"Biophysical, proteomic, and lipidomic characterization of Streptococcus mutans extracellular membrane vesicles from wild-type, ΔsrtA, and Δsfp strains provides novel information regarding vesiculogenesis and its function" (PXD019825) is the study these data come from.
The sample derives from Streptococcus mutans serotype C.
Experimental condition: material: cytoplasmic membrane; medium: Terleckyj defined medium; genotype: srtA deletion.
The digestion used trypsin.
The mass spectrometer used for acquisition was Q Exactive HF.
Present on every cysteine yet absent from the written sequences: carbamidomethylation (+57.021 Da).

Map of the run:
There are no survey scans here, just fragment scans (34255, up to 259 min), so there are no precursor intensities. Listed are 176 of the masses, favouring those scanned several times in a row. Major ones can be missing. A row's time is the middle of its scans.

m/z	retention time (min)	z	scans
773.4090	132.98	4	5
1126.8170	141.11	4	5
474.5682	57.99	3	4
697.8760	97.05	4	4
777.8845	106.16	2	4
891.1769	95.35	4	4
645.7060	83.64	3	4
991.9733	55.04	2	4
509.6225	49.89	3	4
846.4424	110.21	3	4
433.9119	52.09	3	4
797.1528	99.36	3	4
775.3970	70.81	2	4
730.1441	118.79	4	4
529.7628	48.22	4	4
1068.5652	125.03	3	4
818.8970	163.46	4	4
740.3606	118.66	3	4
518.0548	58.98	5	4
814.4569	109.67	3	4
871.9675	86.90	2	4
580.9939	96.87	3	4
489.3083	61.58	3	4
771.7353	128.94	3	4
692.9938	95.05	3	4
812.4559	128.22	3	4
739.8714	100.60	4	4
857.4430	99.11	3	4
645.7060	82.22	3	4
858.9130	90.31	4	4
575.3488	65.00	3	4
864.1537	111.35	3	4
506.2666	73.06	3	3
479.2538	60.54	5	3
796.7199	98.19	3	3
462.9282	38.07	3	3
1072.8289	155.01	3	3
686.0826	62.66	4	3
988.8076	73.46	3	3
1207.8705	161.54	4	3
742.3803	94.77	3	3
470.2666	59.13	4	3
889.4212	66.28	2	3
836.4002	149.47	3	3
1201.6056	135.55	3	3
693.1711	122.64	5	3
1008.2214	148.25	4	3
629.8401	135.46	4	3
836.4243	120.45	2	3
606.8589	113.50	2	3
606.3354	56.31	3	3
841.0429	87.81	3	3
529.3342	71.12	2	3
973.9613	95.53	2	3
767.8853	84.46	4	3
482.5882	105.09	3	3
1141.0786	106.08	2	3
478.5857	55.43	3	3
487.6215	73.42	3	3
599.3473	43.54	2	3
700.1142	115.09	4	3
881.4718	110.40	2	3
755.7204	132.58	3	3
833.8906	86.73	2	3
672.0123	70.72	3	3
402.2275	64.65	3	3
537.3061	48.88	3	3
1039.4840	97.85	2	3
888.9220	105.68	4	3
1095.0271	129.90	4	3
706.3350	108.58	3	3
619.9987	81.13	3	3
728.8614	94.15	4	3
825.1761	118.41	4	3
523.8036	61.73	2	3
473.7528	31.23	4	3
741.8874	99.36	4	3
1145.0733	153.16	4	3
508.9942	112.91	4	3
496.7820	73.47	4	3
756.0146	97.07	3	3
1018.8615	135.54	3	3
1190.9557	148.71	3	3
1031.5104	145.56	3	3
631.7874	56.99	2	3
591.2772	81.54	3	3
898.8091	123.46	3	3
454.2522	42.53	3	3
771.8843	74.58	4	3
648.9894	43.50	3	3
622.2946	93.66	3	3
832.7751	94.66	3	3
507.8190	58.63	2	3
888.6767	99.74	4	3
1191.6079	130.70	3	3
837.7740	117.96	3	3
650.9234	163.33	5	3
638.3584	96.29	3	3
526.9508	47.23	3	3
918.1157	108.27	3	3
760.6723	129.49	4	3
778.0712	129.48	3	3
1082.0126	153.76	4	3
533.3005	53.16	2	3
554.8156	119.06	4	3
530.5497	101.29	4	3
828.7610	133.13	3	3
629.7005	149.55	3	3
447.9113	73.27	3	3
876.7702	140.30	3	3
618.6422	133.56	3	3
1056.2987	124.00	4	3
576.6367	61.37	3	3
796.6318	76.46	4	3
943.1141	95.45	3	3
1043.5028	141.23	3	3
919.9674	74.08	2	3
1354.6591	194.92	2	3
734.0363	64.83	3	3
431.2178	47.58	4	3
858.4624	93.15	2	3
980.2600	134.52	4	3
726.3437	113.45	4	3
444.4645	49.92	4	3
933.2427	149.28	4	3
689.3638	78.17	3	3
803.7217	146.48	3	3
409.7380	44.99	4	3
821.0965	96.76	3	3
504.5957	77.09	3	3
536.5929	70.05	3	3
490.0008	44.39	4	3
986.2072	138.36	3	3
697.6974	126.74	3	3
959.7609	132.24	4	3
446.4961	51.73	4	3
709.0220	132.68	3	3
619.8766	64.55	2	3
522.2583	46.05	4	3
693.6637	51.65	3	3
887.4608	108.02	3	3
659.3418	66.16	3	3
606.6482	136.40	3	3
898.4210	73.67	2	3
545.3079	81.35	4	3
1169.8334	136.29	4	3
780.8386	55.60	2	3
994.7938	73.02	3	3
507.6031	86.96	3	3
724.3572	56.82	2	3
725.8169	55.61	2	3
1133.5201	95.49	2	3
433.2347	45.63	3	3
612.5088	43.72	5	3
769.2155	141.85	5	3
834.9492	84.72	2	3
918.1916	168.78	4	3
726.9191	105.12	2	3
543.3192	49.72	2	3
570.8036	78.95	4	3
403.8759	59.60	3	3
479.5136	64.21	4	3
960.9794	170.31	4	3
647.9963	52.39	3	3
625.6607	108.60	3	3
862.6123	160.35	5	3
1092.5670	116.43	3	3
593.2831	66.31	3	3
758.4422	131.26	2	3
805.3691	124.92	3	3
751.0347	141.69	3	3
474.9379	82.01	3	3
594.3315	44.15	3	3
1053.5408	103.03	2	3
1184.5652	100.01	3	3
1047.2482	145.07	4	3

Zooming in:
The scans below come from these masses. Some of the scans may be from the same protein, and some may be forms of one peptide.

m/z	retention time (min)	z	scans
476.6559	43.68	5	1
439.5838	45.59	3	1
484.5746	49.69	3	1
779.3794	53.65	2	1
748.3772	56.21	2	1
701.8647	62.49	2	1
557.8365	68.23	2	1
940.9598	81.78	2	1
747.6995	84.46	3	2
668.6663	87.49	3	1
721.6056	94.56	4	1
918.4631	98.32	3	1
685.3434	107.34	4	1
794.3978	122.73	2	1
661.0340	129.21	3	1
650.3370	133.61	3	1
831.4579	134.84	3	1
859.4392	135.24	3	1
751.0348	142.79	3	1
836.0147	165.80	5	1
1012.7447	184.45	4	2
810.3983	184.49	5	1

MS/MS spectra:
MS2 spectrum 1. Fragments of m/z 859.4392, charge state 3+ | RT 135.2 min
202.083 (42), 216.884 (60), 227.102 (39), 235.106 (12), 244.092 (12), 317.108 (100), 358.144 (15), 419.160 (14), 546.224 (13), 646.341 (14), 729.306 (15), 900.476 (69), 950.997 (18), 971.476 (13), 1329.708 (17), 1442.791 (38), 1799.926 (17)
Peptide: SNDFVLTPEMLEEAILKEGEALK
Reliability: good
Peak identities:
202.083 42 b2+
216.884 60 ?
227.102 39 int PE
235.106 12 ?
244.092 12 ?
317.108 100 b3+
358.144 15 int PEM
419.160 14 ?
546.224 13 b5-NH3+
646.341 14 y6+
729.306 15 int PEMLEE
900.476 69 y16++
950.997 18 y17++
971.476 13 ?
1329.708 17 y12+
1442.791 38 y13+
1799.926 17 y16+

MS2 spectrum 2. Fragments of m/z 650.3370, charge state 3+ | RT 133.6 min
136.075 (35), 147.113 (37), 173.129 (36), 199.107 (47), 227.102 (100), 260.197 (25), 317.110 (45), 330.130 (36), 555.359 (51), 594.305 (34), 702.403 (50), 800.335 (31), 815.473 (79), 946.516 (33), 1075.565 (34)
Relative to scan 1, the neutral mass is about 627.31 Da lighter. Recurring here: scan 1's b3+. Moved by the same mass: scan 1's y12+ to 702.403 (y6+ here), y13+ to 815.473 (y7+ here).
Peptide: SNDFVLTPEMLEEAILK
Reliability: good
Peak identities:
136.075 35 ?
147.113 37 y1+
173.129 36 ?
199.107 47 int TP
227.102 100 int PE
260.197 25 y2+
317.110 45 b3+
330.130 36 int EEA
555.359 51 y5-H2O+
594.305 34 ?
702.403 50 y6+
800.335 31 ?
815.473 79 y7+
946.516 33 y8+
1075.565 34 y9+

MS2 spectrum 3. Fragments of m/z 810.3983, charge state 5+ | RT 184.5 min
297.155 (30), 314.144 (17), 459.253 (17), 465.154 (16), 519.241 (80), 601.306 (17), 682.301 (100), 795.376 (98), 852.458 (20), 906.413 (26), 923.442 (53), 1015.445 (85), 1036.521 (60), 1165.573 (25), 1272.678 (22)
Peptide: IAVDAMGGDNAPQAIVEGVNQALADFSDIEIQLYGDEAK
Reliability: tentative
Peak identities:
297.155 30 int APQ
314.144 17 int NQA
459.253 17 ?
465.154 16 ?
519.241 80 y5+
601.306 17 b6+
682.301 100 y6+
795.376 98 y7+
852.458 20 ?
906.413 26 y8-NH3+
923.442 53 y8+
1015.445 85 b11+
1036.521 60 y9+
1165.573 25 y10+
1272.678 22 ?

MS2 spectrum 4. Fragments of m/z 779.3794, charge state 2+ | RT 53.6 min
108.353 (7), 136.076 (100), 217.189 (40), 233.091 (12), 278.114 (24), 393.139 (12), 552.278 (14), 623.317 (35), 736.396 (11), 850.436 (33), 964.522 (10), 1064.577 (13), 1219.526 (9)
Peptide: YNDTTLNLANQYK
Reliability: firm
Peak identities:
108.353 7 ?
136.076 100 Y immonium
217.189 40 ?
233.091 12 ?
278.114 24 b2+
393.139 12 b3+
552.278 14 y4+
623.317 35 y5+
736.396 11 y6+
850.436 33 y7+
964.522 10 ?
1064.577 13 y9+
1219.526 9 ?

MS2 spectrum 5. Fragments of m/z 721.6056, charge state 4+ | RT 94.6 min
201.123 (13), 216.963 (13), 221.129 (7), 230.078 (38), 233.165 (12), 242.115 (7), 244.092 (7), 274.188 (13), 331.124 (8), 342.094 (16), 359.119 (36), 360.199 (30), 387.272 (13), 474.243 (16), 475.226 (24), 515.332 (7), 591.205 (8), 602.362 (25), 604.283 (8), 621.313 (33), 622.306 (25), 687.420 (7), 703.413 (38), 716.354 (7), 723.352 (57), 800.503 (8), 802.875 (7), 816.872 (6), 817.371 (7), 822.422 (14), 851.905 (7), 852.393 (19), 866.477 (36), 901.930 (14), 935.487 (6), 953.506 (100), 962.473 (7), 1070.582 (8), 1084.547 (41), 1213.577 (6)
Peptide: none found

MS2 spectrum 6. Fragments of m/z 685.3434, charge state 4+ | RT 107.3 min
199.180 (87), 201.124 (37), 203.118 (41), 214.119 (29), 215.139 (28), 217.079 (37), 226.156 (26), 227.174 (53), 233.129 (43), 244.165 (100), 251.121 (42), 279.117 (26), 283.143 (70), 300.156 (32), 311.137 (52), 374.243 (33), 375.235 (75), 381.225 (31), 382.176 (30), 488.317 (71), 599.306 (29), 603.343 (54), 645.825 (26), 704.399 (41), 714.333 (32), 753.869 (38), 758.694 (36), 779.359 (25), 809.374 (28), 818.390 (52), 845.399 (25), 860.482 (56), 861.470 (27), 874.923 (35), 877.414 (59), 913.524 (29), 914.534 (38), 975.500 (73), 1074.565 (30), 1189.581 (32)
Peptide: IIFMADGEILEDTTDVDGFFKHPK
Reliability: firm
Peak identities:
199.180 87 a2+
201.124 37 ?
203.118 41 ?
214.119 29 ?
215.139 28 ?
217.079 37 int DT
226.156 26 y2-H2O+
227.174 53 b2+
233.129 43 ?
244.165 100 y2+
251.121 42 int FM-CO
279.117 26 int FM
283.143 70 ?
300.156 32 int GEI
311.137 52 ?
374.243 33 b3+
375.235 75 ?
381.225 31 y3+
382.176 30 ?
488.317 71 ?
599.306 29 ?
603.343 54 ?
645.825 26 y11++
704.399 41 ?
714.333 32 ?
753.869 38 y13++
758.694 36 ?
779.359 25 ?
809.374 28 y14-H2O++
818.390 52 y14++
845.399 25 ?
860.482 56 y7+
861.470 27 ?
874.923 35 y15++
877.414 59 b8+
913.524 29 ?
914.534 38 ?
975.500 73 y8+
1074.565 30 y9+
1189.581 32 y10+

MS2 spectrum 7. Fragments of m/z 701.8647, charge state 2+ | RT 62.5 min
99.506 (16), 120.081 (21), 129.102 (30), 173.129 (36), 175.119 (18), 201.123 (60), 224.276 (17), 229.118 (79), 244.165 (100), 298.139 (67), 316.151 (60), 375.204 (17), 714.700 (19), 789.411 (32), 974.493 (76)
Peptide: IDSLGQTEIAMPK
Reliability: firm
Peak identities:
99.506 16 ?
120.081 21 ?
129.102 30 y1-H2O+
173.129 36 ?
175.119 18 ?
201.123 60 a2+
224.276 17 ?
229.118 79 b2+
244.165 100 y2+
298.139 67 b3-H2O+
316.151 60 b3+
375.204 17 y3+
714.700 19 ?
789.411 32 y7+
974.493 76 y9+

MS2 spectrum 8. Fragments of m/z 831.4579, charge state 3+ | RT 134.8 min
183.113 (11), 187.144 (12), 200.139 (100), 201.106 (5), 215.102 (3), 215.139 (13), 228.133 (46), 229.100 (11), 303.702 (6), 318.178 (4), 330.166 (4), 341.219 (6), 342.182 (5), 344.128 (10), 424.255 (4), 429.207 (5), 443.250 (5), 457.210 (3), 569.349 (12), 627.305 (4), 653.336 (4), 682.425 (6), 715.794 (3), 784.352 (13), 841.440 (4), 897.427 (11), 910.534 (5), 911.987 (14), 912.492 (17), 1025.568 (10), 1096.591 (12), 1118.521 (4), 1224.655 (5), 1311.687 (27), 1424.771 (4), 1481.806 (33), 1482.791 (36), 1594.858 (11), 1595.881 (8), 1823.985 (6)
Peptide: NILTIDPMIGLSQADIDLFFKK
Reliability: firm
Peak identities:
183.113 11 ?
187.144 12 int LT-CO
200.139 100 a2+
201.106 5 int PM-CO
215.102 3 ?
215.139 13 int LT
228.133 46 b2+
229.100 11 int PM
303.702 6 ?
318.178 4 ?
330.166 4 int TID
341.219 6 b3+
342.182 5 int PMI
344.128 10 int DPM
424.255 4 b4-H2O+
429.207 5 ?
443.250 5 int LTID
457.210 3 int IDPM
569.349 12 y4+
627.305 4 ?
653.336 4 ?
682.425 6 y5+
715.794 3 ?
784.352 13 ?
841.440 4 ?
897.427 11 ?
910.534 5 y7+
911.987 14 y16++
912.492 17 y16++ isotope
1025.568 10 y8+
1096.591 12 y9+
1118.521 4 ?
1224.655 5 y10+
1311.687 27 y11+
1424.771 4 y12+
1481.806 33 y13+
1482.791 36 ?
1594.858 11 y14+
1595.881 8 ?
1823.985 6 ?

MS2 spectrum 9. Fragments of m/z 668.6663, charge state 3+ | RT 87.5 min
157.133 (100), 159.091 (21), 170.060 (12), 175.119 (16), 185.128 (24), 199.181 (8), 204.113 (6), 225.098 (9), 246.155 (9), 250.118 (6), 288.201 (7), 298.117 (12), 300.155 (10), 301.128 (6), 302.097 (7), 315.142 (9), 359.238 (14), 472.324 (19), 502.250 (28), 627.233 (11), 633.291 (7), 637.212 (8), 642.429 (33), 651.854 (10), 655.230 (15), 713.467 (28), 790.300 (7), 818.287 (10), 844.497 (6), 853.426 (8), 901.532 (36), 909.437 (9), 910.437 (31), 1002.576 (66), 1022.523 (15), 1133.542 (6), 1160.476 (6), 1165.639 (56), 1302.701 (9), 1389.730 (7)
Peptide: AIDADESHYTGMAGLLALR
Reliability: firm
Peak identities:
157.133 100 a2+
159.091 21 ?
170.060 12 ?
175.119 16 y1+
185.128 24 b2+
199.181 8 ?
204.113 6 ?
225.098 9 int SH
246.155 9 ?
250.118 6 ?
288.201 7 y2+
298.117 12 ?
300.155 10 b3+
301.128 6 int HY
302.097 7 int DAD
315.142 9 ?
359.238 14 y3+
472.324 19 y4+
502.250 28 ?
627.233 11 ?
633.291 7 ?
637.212 8 ?
642.429 33 y6+
651.854 10 y12++
655.230 15 ?
713.467 28 y7+
790.300 7 ?
818.287 10 ?
844.497 6 ?
853.426 8 ?
901.532 36 y9+
909.437 9 ?
910.437 31 y17++
1002.576 66 y10+
1022.523 15 ?
1133.542 6 ?
1160.476 6 b11+
1165.639 56 y11+
1302.701 9 y12+
1389.730 7 y13+
Looks chimeric with: WQLYLMPEEK, charge 2, m/z 668.83; its peaks: b2+ 315.142, y4+ 502.250, y5+ 633.291, y7+ 909.437, y8+ 1022.523

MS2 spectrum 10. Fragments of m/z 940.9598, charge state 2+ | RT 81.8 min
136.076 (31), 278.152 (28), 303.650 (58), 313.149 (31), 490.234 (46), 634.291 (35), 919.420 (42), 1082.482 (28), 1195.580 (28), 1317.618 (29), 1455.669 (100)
Peptide: LPTNPYIYGIDGSPDMK
Reliability: good
Peak identities:
136.076 31 Y immonium
278.152 28 y2+
303.650 58 ?
313.149 31 int PTN
490.234 46 y4+
634.291 35 y6+
919.420 42 y9+
1082.482 28 y10+
1195.580 28 y11+
1317.618 29 ?
1455.669 100 y13+

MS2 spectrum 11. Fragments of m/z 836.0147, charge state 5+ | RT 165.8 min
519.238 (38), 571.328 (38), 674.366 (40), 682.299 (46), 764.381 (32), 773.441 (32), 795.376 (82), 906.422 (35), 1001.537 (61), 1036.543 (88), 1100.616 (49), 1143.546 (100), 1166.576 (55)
Peptide: KIAVDAMGGDNAPQAIVEGVNQALADFSDIEIQLYGDEAK
Reliability: tentative
Peak identities:
519.238 38 y5+
571.328 38 ?
674.366 40 ?
682.299 46 y6+
764.381 32 ?
773.441 32 ?
795.376 82 y7+
906.422 35 y8-NH3+
1001.537 61 ?
1036.543 88 y9+
1100.616 49 ?
1143.546 100 b12+
1166.576 55 ?

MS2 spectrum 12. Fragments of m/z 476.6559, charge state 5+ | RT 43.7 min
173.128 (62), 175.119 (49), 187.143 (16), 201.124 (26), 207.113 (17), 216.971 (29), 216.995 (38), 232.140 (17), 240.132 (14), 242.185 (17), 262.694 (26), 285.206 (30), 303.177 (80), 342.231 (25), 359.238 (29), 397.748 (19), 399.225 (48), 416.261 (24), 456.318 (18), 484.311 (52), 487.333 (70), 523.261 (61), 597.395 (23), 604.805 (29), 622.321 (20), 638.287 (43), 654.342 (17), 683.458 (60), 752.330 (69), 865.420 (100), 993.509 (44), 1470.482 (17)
Peptide: VSIIHTDEKINSDDEPVKAIR
Reliability: good
Peak identities:
173.128 62 ?
175.119 49 y1+
187.143 16 ?
201.124 26 ?
207.113 17 ?
216.971 29 ?
216.995 38 ?
232.140 17 ?
240.132 14 ?
242.185 17 ?
262.694 26 ?
285.206 30 ?
303.177 80 ?
342.231 25 y6++
359.238 29 y3+
397.748 19 y7-H2O++
399.225 48 ?
416.261 24 ?
456.318 18 ?
484.311 52 ?
487.333 70 y4+
523.261 61 b14+++
597.395 23 ?
604.805 29 ?
622.321 20 y11++
638.287 43 ?
654.342 17 ?
683.458 60 y6+
752.330 69 ?
865.420 100 ?
993.509 44 ?
1470.482 17 ?

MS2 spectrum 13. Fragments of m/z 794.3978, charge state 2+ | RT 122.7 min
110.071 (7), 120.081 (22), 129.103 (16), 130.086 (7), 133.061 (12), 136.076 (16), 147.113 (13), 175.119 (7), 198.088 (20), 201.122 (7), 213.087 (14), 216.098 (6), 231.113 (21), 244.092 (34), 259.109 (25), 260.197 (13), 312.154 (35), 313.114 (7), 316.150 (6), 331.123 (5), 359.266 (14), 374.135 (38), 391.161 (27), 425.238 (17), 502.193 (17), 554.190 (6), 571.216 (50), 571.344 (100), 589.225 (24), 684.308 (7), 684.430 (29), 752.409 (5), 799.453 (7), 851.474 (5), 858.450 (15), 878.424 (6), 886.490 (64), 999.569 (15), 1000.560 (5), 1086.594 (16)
Peptide: [-17.0265]-QFDQSISDIPDVLK
Reliability: firm
Peak identities:
110.071 7 ?
120.081 22 F immonium
129.103 16 y1-H2O+
130.086 7 y1-NH3+
133.061 12 ?
136.076 16 ?
147.113 13 y1+
175.119 7 ?
198.088 20 int QS-H2O
201.122 7 int SI
213.087 14 int PD
216.098 6 int QS
231.113 21 a2+
244.092 34 int DQ
259.109 25 b2+
260.197 13 y2+
312.154 35 int PDV
313.114 7 int DQS-H2O
316.150 6 int ISD
331.123 5 int DQS
359.266 14 y3+
374.135 38 b3+
391.161 27 int FDQ
425.238 17 int IPDV
502.193 17 b4+
554.190 6 ?
571.216 50 b5-H2O+
571.344 100 y5+
589.225 24 b5+
684.308 7 ?
684.430 29 y6+
752.409 5 ?
799.453 7 y7+
851.474 5 ?
858.450 15 ?
878.424 6 ?
886.490 64 y8+
999.569 15 y9+
1000.560 5 ?
1086.594 16 y10+

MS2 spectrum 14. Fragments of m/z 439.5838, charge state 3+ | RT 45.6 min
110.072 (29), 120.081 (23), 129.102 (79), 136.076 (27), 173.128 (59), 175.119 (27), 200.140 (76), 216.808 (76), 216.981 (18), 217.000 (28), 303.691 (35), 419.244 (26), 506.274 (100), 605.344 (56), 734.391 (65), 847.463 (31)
Peptide: NLNKIEVSMIR
Reliability: firm
Peak identities:
110.072 29 ?
120.081 23 ?
129.102 79 ?
136.076 27 ?
173.128 59 ?
175.119 27 y1+
200.140 76 a2+
216.808 76 ?
216.981 18 ?
217.000 28 ?
303.691 35 ?
419.244 26 y3+
506.274 100 y4+
605.344 56 y5+
734.391 65 y6+
847.463 31 y7+

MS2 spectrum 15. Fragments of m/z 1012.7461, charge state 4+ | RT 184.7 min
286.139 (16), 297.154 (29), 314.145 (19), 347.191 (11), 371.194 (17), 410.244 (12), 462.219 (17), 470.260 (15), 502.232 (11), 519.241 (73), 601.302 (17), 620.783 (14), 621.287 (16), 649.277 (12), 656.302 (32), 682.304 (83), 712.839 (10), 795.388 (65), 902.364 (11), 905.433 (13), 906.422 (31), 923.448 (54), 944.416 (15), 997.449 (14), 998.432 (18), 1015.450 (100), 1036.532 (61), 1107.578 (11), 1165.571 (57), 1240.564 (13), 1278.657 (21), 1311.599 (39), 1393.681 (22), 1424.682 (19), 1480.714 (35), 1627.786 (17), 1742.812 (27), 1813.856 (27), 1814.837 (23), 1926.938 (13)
Peptide: IAVDAMGGDNAPQAIVEGVNQALADFSDIEIQLYGDEAK
Reliability: firm
Peak identities:
286.139 16 int AVD
297.154 29 int APQ
314.145 19 int NQA
347.191 11 y3+
371.194 17 int EIQ
410.244 12 ?
462.219 17 y4+
470.260 15 b5+
502.232 11 ?
519.241 73 y5+
601.302 17 b6+
620.783 14 ?
621.287 16 ?
649.277 12 ?
656.302 32 ?
682.304 83 y6+
712.839 10 ?
795.388 65 y7+
902.364 11 ?
905.433 13 y8-H2O+
906.422 31 y8-NH3+
923.448 54 y8+
944.416 15 b10+
997.449 14 b11-H2O+
998.432 18 b11-NH3+
1015.450 100 b11+
1036.532 61 y9+
1107.578 11 ?
1165.571 57 y10+
1240.564 13 b13+
1278.657 21 y11+
1311.599 39 b14+
1393.681 22 y12+
1424.682 19 b15+
1480.714 35 y13+
1627.786 17 y14+
1742.812 27 y15+
1813.856 27 y16+
1814.837 23 ?
1926.938 13 y17+

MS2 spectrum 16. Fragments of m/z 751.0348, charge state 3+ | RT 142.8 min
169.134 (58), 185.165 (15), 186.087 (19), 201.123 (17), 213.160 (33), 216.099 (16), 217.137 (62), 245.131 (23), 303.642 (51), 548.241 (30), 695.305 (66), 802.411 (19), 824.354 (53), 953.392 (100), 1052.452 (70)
Peptide: IMLETDVVGQLVEEFSNRGD
Reliability: good
Peak identities:
169.134 58 ?
185.165 15 int LV-CO
186.087 19 int GQ
201.123 17 ?
213.160 33 int LV
216.099 16 ?
217.137 62 a2+
245.131 23 b2+
303.642 51 ?
548.241 30 y5+
695.305 66 y6+
802.411 19 b7+
824.354 53 y7+
953.392 100 y8+
1052.452 70 y9+

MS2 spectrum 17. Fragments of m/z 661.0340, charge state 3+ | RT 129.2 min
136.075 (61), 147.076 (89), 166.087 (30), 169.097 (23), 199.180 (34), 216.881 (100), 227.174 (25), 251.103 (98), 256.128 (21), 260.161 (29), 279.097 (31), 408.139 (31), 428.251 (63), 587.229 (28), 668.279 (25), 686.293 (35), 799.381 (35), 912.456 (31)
Peptide: ILPDTSADVLINTISPAIQ
Reliability: good
Peak identities:
136.075 61 ?
147.076 89 y1+
166.087 30 ?
169.097 23 ?
199.180 34 a2+
216.881 100 ?
227.174 25 b2+
251.103 98 ?
256.128 21 int SPA
260.161 29 y2+
279.097 31 ?
408.139 31 ?
428.251 63 y4+
587.229 28 int PDTSAD
668.279 25 ?
686.293 35 ?
799.381 35 ?
912.456 31 b9+

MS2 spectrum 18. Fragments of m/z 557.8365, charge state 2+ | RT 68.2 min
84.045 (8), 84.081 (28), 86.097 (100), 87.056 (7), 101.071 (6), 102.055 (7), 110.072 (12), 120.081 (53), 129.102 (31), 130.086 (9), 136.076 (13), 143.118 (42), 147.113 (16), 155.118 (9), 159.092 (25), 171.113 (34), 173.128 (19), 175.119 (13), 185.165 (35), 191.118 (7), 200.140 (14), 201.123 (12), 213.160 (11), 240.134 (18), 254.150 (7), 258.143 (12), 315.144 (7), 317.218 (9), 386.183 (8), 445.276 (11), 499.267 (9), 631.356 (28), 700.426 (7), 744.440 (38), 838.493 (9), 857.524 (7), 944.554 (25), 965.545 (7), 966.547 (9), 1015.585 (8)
Peptide: VASILWQAVK
Reliability: firm
Peak identities:
84.045 8 Q-NH3 immonium
84.081 28 K-NH3 immonium
86.097 100 L/I immonium
87.056 7 ?
101.071 6 Q immonium
102.055 7 ?
110.072 12 ?
120.081 53 ?
129.102 31 y1-H2O+
130.086 9 y1-NH3+
136.076 13 ?
143.118 42 a2+
147.113 16 y1+
155.118 9 ?
159.092 25 W immonium
171.113 34 b2+
173.128 19 int SI-CO
175.119 13 ?
185.165 35 ?
191.118 7 ?
200.140 14 ?
201.123 12 int SI
213.160 11 ?
240.134 18 b3-H2O+
254.150 7 ?
258.143 12 b3+
315.144 7 int WQ
317.218 9 y3+
386.183 8 int WQA
445.276 11 y4+
499.267 9 int LWQA
631.356 28 y5+
700.426 7 ?
744.440 38 y6+
838.493 9 ?
857.524 7 y7+
944.554 25 y8+
965.545 7 ?
966.547 9 ?
1015.585 8 y9+

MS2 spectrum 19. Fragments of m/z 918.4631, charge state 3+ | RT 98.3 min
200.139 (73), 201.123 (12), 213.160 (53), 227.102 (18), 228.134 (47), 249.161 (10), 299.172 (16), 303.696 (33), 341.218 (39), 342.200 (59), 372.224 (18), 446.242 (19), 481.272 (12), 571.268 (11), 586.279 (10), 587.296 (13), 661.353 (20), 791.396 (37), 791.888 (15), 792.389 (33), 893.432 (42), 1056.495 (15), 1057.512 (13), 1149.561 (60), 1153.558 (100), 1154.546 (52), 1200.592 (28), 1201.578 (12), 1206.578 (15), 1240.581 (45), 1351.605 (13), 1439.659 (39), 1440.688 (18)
Peptide: NLLSATSEVQATVAQSPYTMGQEVTK
Reliability: good
Peak identities:
200.139 73 a2+
201.123 12 int LS
213.160 53 ?
227.102 18 ?
228.134 47 b2+
249.161 10 ?
299.172 16 int VQA
303.696 33 ?
341.218 39 b3+
342.200 59 ?
372.224 18 ?
446.242 19 ?
481.272 12 b5-H2O+
571.268 11 ?
586.279 10 ?
587.296 13 y5-NH3+
661.353 20 y6+
791.396 37 ?
791.888 15 ?
792.389 33 y7+
893.432 42 y8+
1056.495 15 y9+
1057.512 13 ?
1149.561 60 ?
1153.558 100 y10+
1154.546 52 y22-H2O++
1200.592 28 ?
1201.578 12 ?
1206.578 15 ?
1240.581 45 y11+
1351.605 13 y12-NH3+
1439.659 39 y13+
1440.688 18 ?

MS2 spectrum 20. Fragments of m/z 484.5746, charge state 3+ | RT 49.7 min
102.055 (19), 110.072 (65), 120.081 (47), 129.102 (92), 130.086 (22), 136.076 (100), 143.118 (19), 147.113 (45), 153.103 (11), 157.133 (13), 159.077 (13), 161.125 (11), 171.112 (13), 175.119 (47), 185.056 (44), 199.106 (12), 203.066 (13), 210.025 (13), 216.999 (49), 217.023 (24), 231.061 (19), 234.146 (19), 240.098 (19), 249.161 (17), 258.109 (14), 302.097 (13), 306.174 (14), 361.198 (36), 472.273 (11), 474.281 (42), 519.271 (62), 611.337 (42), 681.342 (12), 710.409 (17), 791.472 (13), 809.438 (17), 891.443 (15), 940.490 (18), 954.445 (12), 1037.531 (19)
Peptide: DDALPMKEEYIK
Reliability: firm
Peak identities:
102.055 19 E immonium
110.072 65 ?
120.081 47 ?
129.102 92 y1-H2O+
130.086 22 y1-NH3+
136.076 100 Y immonium
143.118 19 ?
147.113 45 y1+
153.103 11 ?
157.133 13 ?
159.077 13 ?
161.125 11 ?
171.112 13 ?
175.119 47 ?
185.056 44 ?
199.106 12 ?
203.066 13 a2+
210.025 13 ?
216.999 49 ?
217.023 24 ?
231.061 19 b2+
234.146 19 ?
240.098 19 ?
249.161 17 ?
258.109 14 ?
302.097 13 b3+
306.174 14 ?
361.198 36 ?
472.273 11 ?
474.281 42 ?
519.271 62 y8++
611.337 42 y10++
681.342 12 y5+
710.409 17 ?
791.472 13 ?
809.438 17 y6+
891.443 15 ?
940.490 18 y7+
954.445 12 ?
1037.531 19 y8+

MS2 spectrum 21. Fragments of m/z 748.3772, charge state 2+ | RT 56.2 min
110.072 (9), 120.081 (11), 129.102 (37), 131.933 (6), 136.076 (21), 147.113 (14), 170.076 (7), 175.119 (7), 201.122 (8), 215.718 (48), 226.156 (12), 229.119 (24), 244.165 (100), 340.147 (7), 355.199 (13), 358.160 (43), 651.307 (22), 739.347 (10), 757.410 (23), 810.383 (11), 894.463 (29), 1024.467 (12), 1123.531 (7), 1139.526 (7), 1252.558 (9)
Peptide: unidentified

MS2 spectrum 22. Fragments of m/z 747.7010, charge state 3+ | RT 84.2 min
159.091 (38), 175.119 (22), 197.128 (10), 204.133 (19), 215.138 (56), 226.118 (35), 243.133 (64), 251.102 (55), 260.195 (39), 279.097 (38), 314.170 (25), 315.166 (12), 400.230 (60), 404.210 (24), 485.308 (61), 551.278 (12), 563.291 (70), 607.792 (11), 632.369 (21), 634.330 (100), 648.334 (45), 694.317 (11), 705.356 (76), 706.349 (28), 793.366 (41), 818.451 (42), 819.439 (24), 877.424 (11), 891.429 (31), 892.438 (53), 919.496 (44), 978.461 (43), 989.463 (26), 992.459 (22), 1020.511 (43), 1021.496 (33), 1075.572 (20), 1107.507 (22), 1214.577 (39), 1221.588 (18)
Peptide: DYLDKELDQTTTAIAYPAGR
Reliability: good
Peak identities:
159.091 38 ?
175.119 22 y1+
197.128 10 ?
204.133 19 ?
215.138 56 ?
226.118 35 int PAG
243.133 64 ?
251.102 55 a2+
260.195 39 ?
279.097 38 b2+
314.170 25 ?
315.166 12 ?
400.230 60 y4+
404.210 24 ?
485.308 61 ?
551.278 12 ?
563.291 70 y5+
607.792 11 ?
632.369 21 ?
634.330 100 y6+
648.334 45 ?
694.317 11 ?
705.356 76 ?
706.349 28 ?
793.366 41 ?
818.451 42 y8+
819.439 24 ?
877.424 11 b7+
891.429 31 ?
892.438 53 ?
919.496 44 y9+
978.461 43 ?
989.463 26 ?
992.459 22 b8+
1020.511 43 ?
1021.496 33 ?
1075.572 20 ?
1107.507 22 ?
1214.577 39 ?
1221.588 18 ?

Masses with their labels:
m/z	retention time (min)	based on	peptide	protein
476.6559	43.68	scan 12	VSIIHTDEKINSDDEPVKAIR	plsX
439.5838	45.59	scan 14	NLNKIEVSMIR	Aminotransferase (Q8DWM1)
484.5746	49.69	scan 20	DDALPMKEEYIK	Aminotransferase (Q8DWM1)
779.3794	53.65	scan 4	YNDTTLNLANQYK	Polysaccharide deacetylase family protein (A0AAX1K4G2)
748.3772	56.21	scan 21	not assigned	-
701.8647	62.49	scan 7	IDSLGQTEIAMPK	Sugar ABC transporter substrate-binding protein (A0AAX1K1Y3)
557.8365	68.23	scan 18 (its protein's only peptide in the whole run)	VASILWQAVK	Cytoplasmic protein (A0AAX1K2G0) (rests on one peptide)
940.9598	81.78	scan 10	LPTNPYIYGIDGSPDMK	Sugar ABC transporter substrate-binding protein (A0AAX1K1Y3)
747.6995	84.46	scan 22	DYLDKELDQTTTAIAYPAGR	Polysaccharide deacetylase family protein (A0AAX1K4G2)
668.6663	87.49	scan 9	AIDADESHYTGMAGLLALR	Aminotransferase (Q8DWM1)
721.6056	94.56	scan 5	not assigned	-
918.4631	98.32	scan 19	NLLSATSEVQATVAQSPYTMGQEVTK	Sugar ABC transporter substrate-binding protein (A0AAX1K1Y3)
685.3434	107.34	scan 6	IIFMADGEILEDTTDVDGFFKHPK	glnQ
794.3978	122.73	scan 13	[-17.0265]-QFDQSISDIPDVLK	Aminotransferase (Q8DWM1)
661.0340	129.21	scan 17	ILPDTSADVLINTISPAIQ	Polysaccharide deacetylase family protein (A0AAX1K4G2)
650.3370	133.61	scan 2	SNDFVLTPEMLEEAILK	Aminotransferase (Q8DWM1)
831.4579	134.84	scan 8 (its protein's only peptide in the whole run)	NILTIDPMIGLSQADIDLFFKK	recD2 (rests on one peptide)
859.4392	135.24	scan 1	SNDFVLTPEMLEEAILKEGEALK	Aminotransferase (Q8DWM1)
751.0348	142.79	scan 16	IMLETDVVGQLVEEFSNRGD	plsX
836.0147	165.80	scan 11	KIAVDAMGGDNAPQAIVEGVNQALADFSDIEIQLYGDEAK (uncertain)	plsX, if the peptide is right
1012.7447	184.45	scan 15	IAVDAMGGDNAPQAIVEGVNQALADFSDIEIQLYGDEAK	plsX
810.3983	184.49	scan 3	IAVDAMGGDNAPQAIVEGVNQALADFSDIEIQLYGDEAK (uncertain)	plsX, if the peptide is right

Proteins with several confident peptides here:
- Scans 1, 2, 9, 13, 14 and 20: 6 peptides of Aminotransferase (SMU_24, Q8DWM1). These scans cover residues 10-34, 55-73, 146-168 and 287-298 of its 391 residues.
- Scans 4, 17 and 22: 3 peptides of Polysaccharide deacetylase family protein (IGS65_003395, A0AAX1K4G2). These scans cover residues 225-257 and 281-299 of its 299 residues.
- Scans 7, 10 and 19: 3 peptides of Sugar ABC transporter substrate-binding protein (IGS65_008810, A0AAX1K1Y3). These scans cover residues 196-208 and 242-284 of its 320 residues.
- Scans 12, 15 and 16: 3 peptides of Phosphate acyltransferase (plsX, Q8DWL9). These scans cover residues 4-42, 53-73 and 313-332 of its 332 residues. Scans 3 and 11 may belong here too.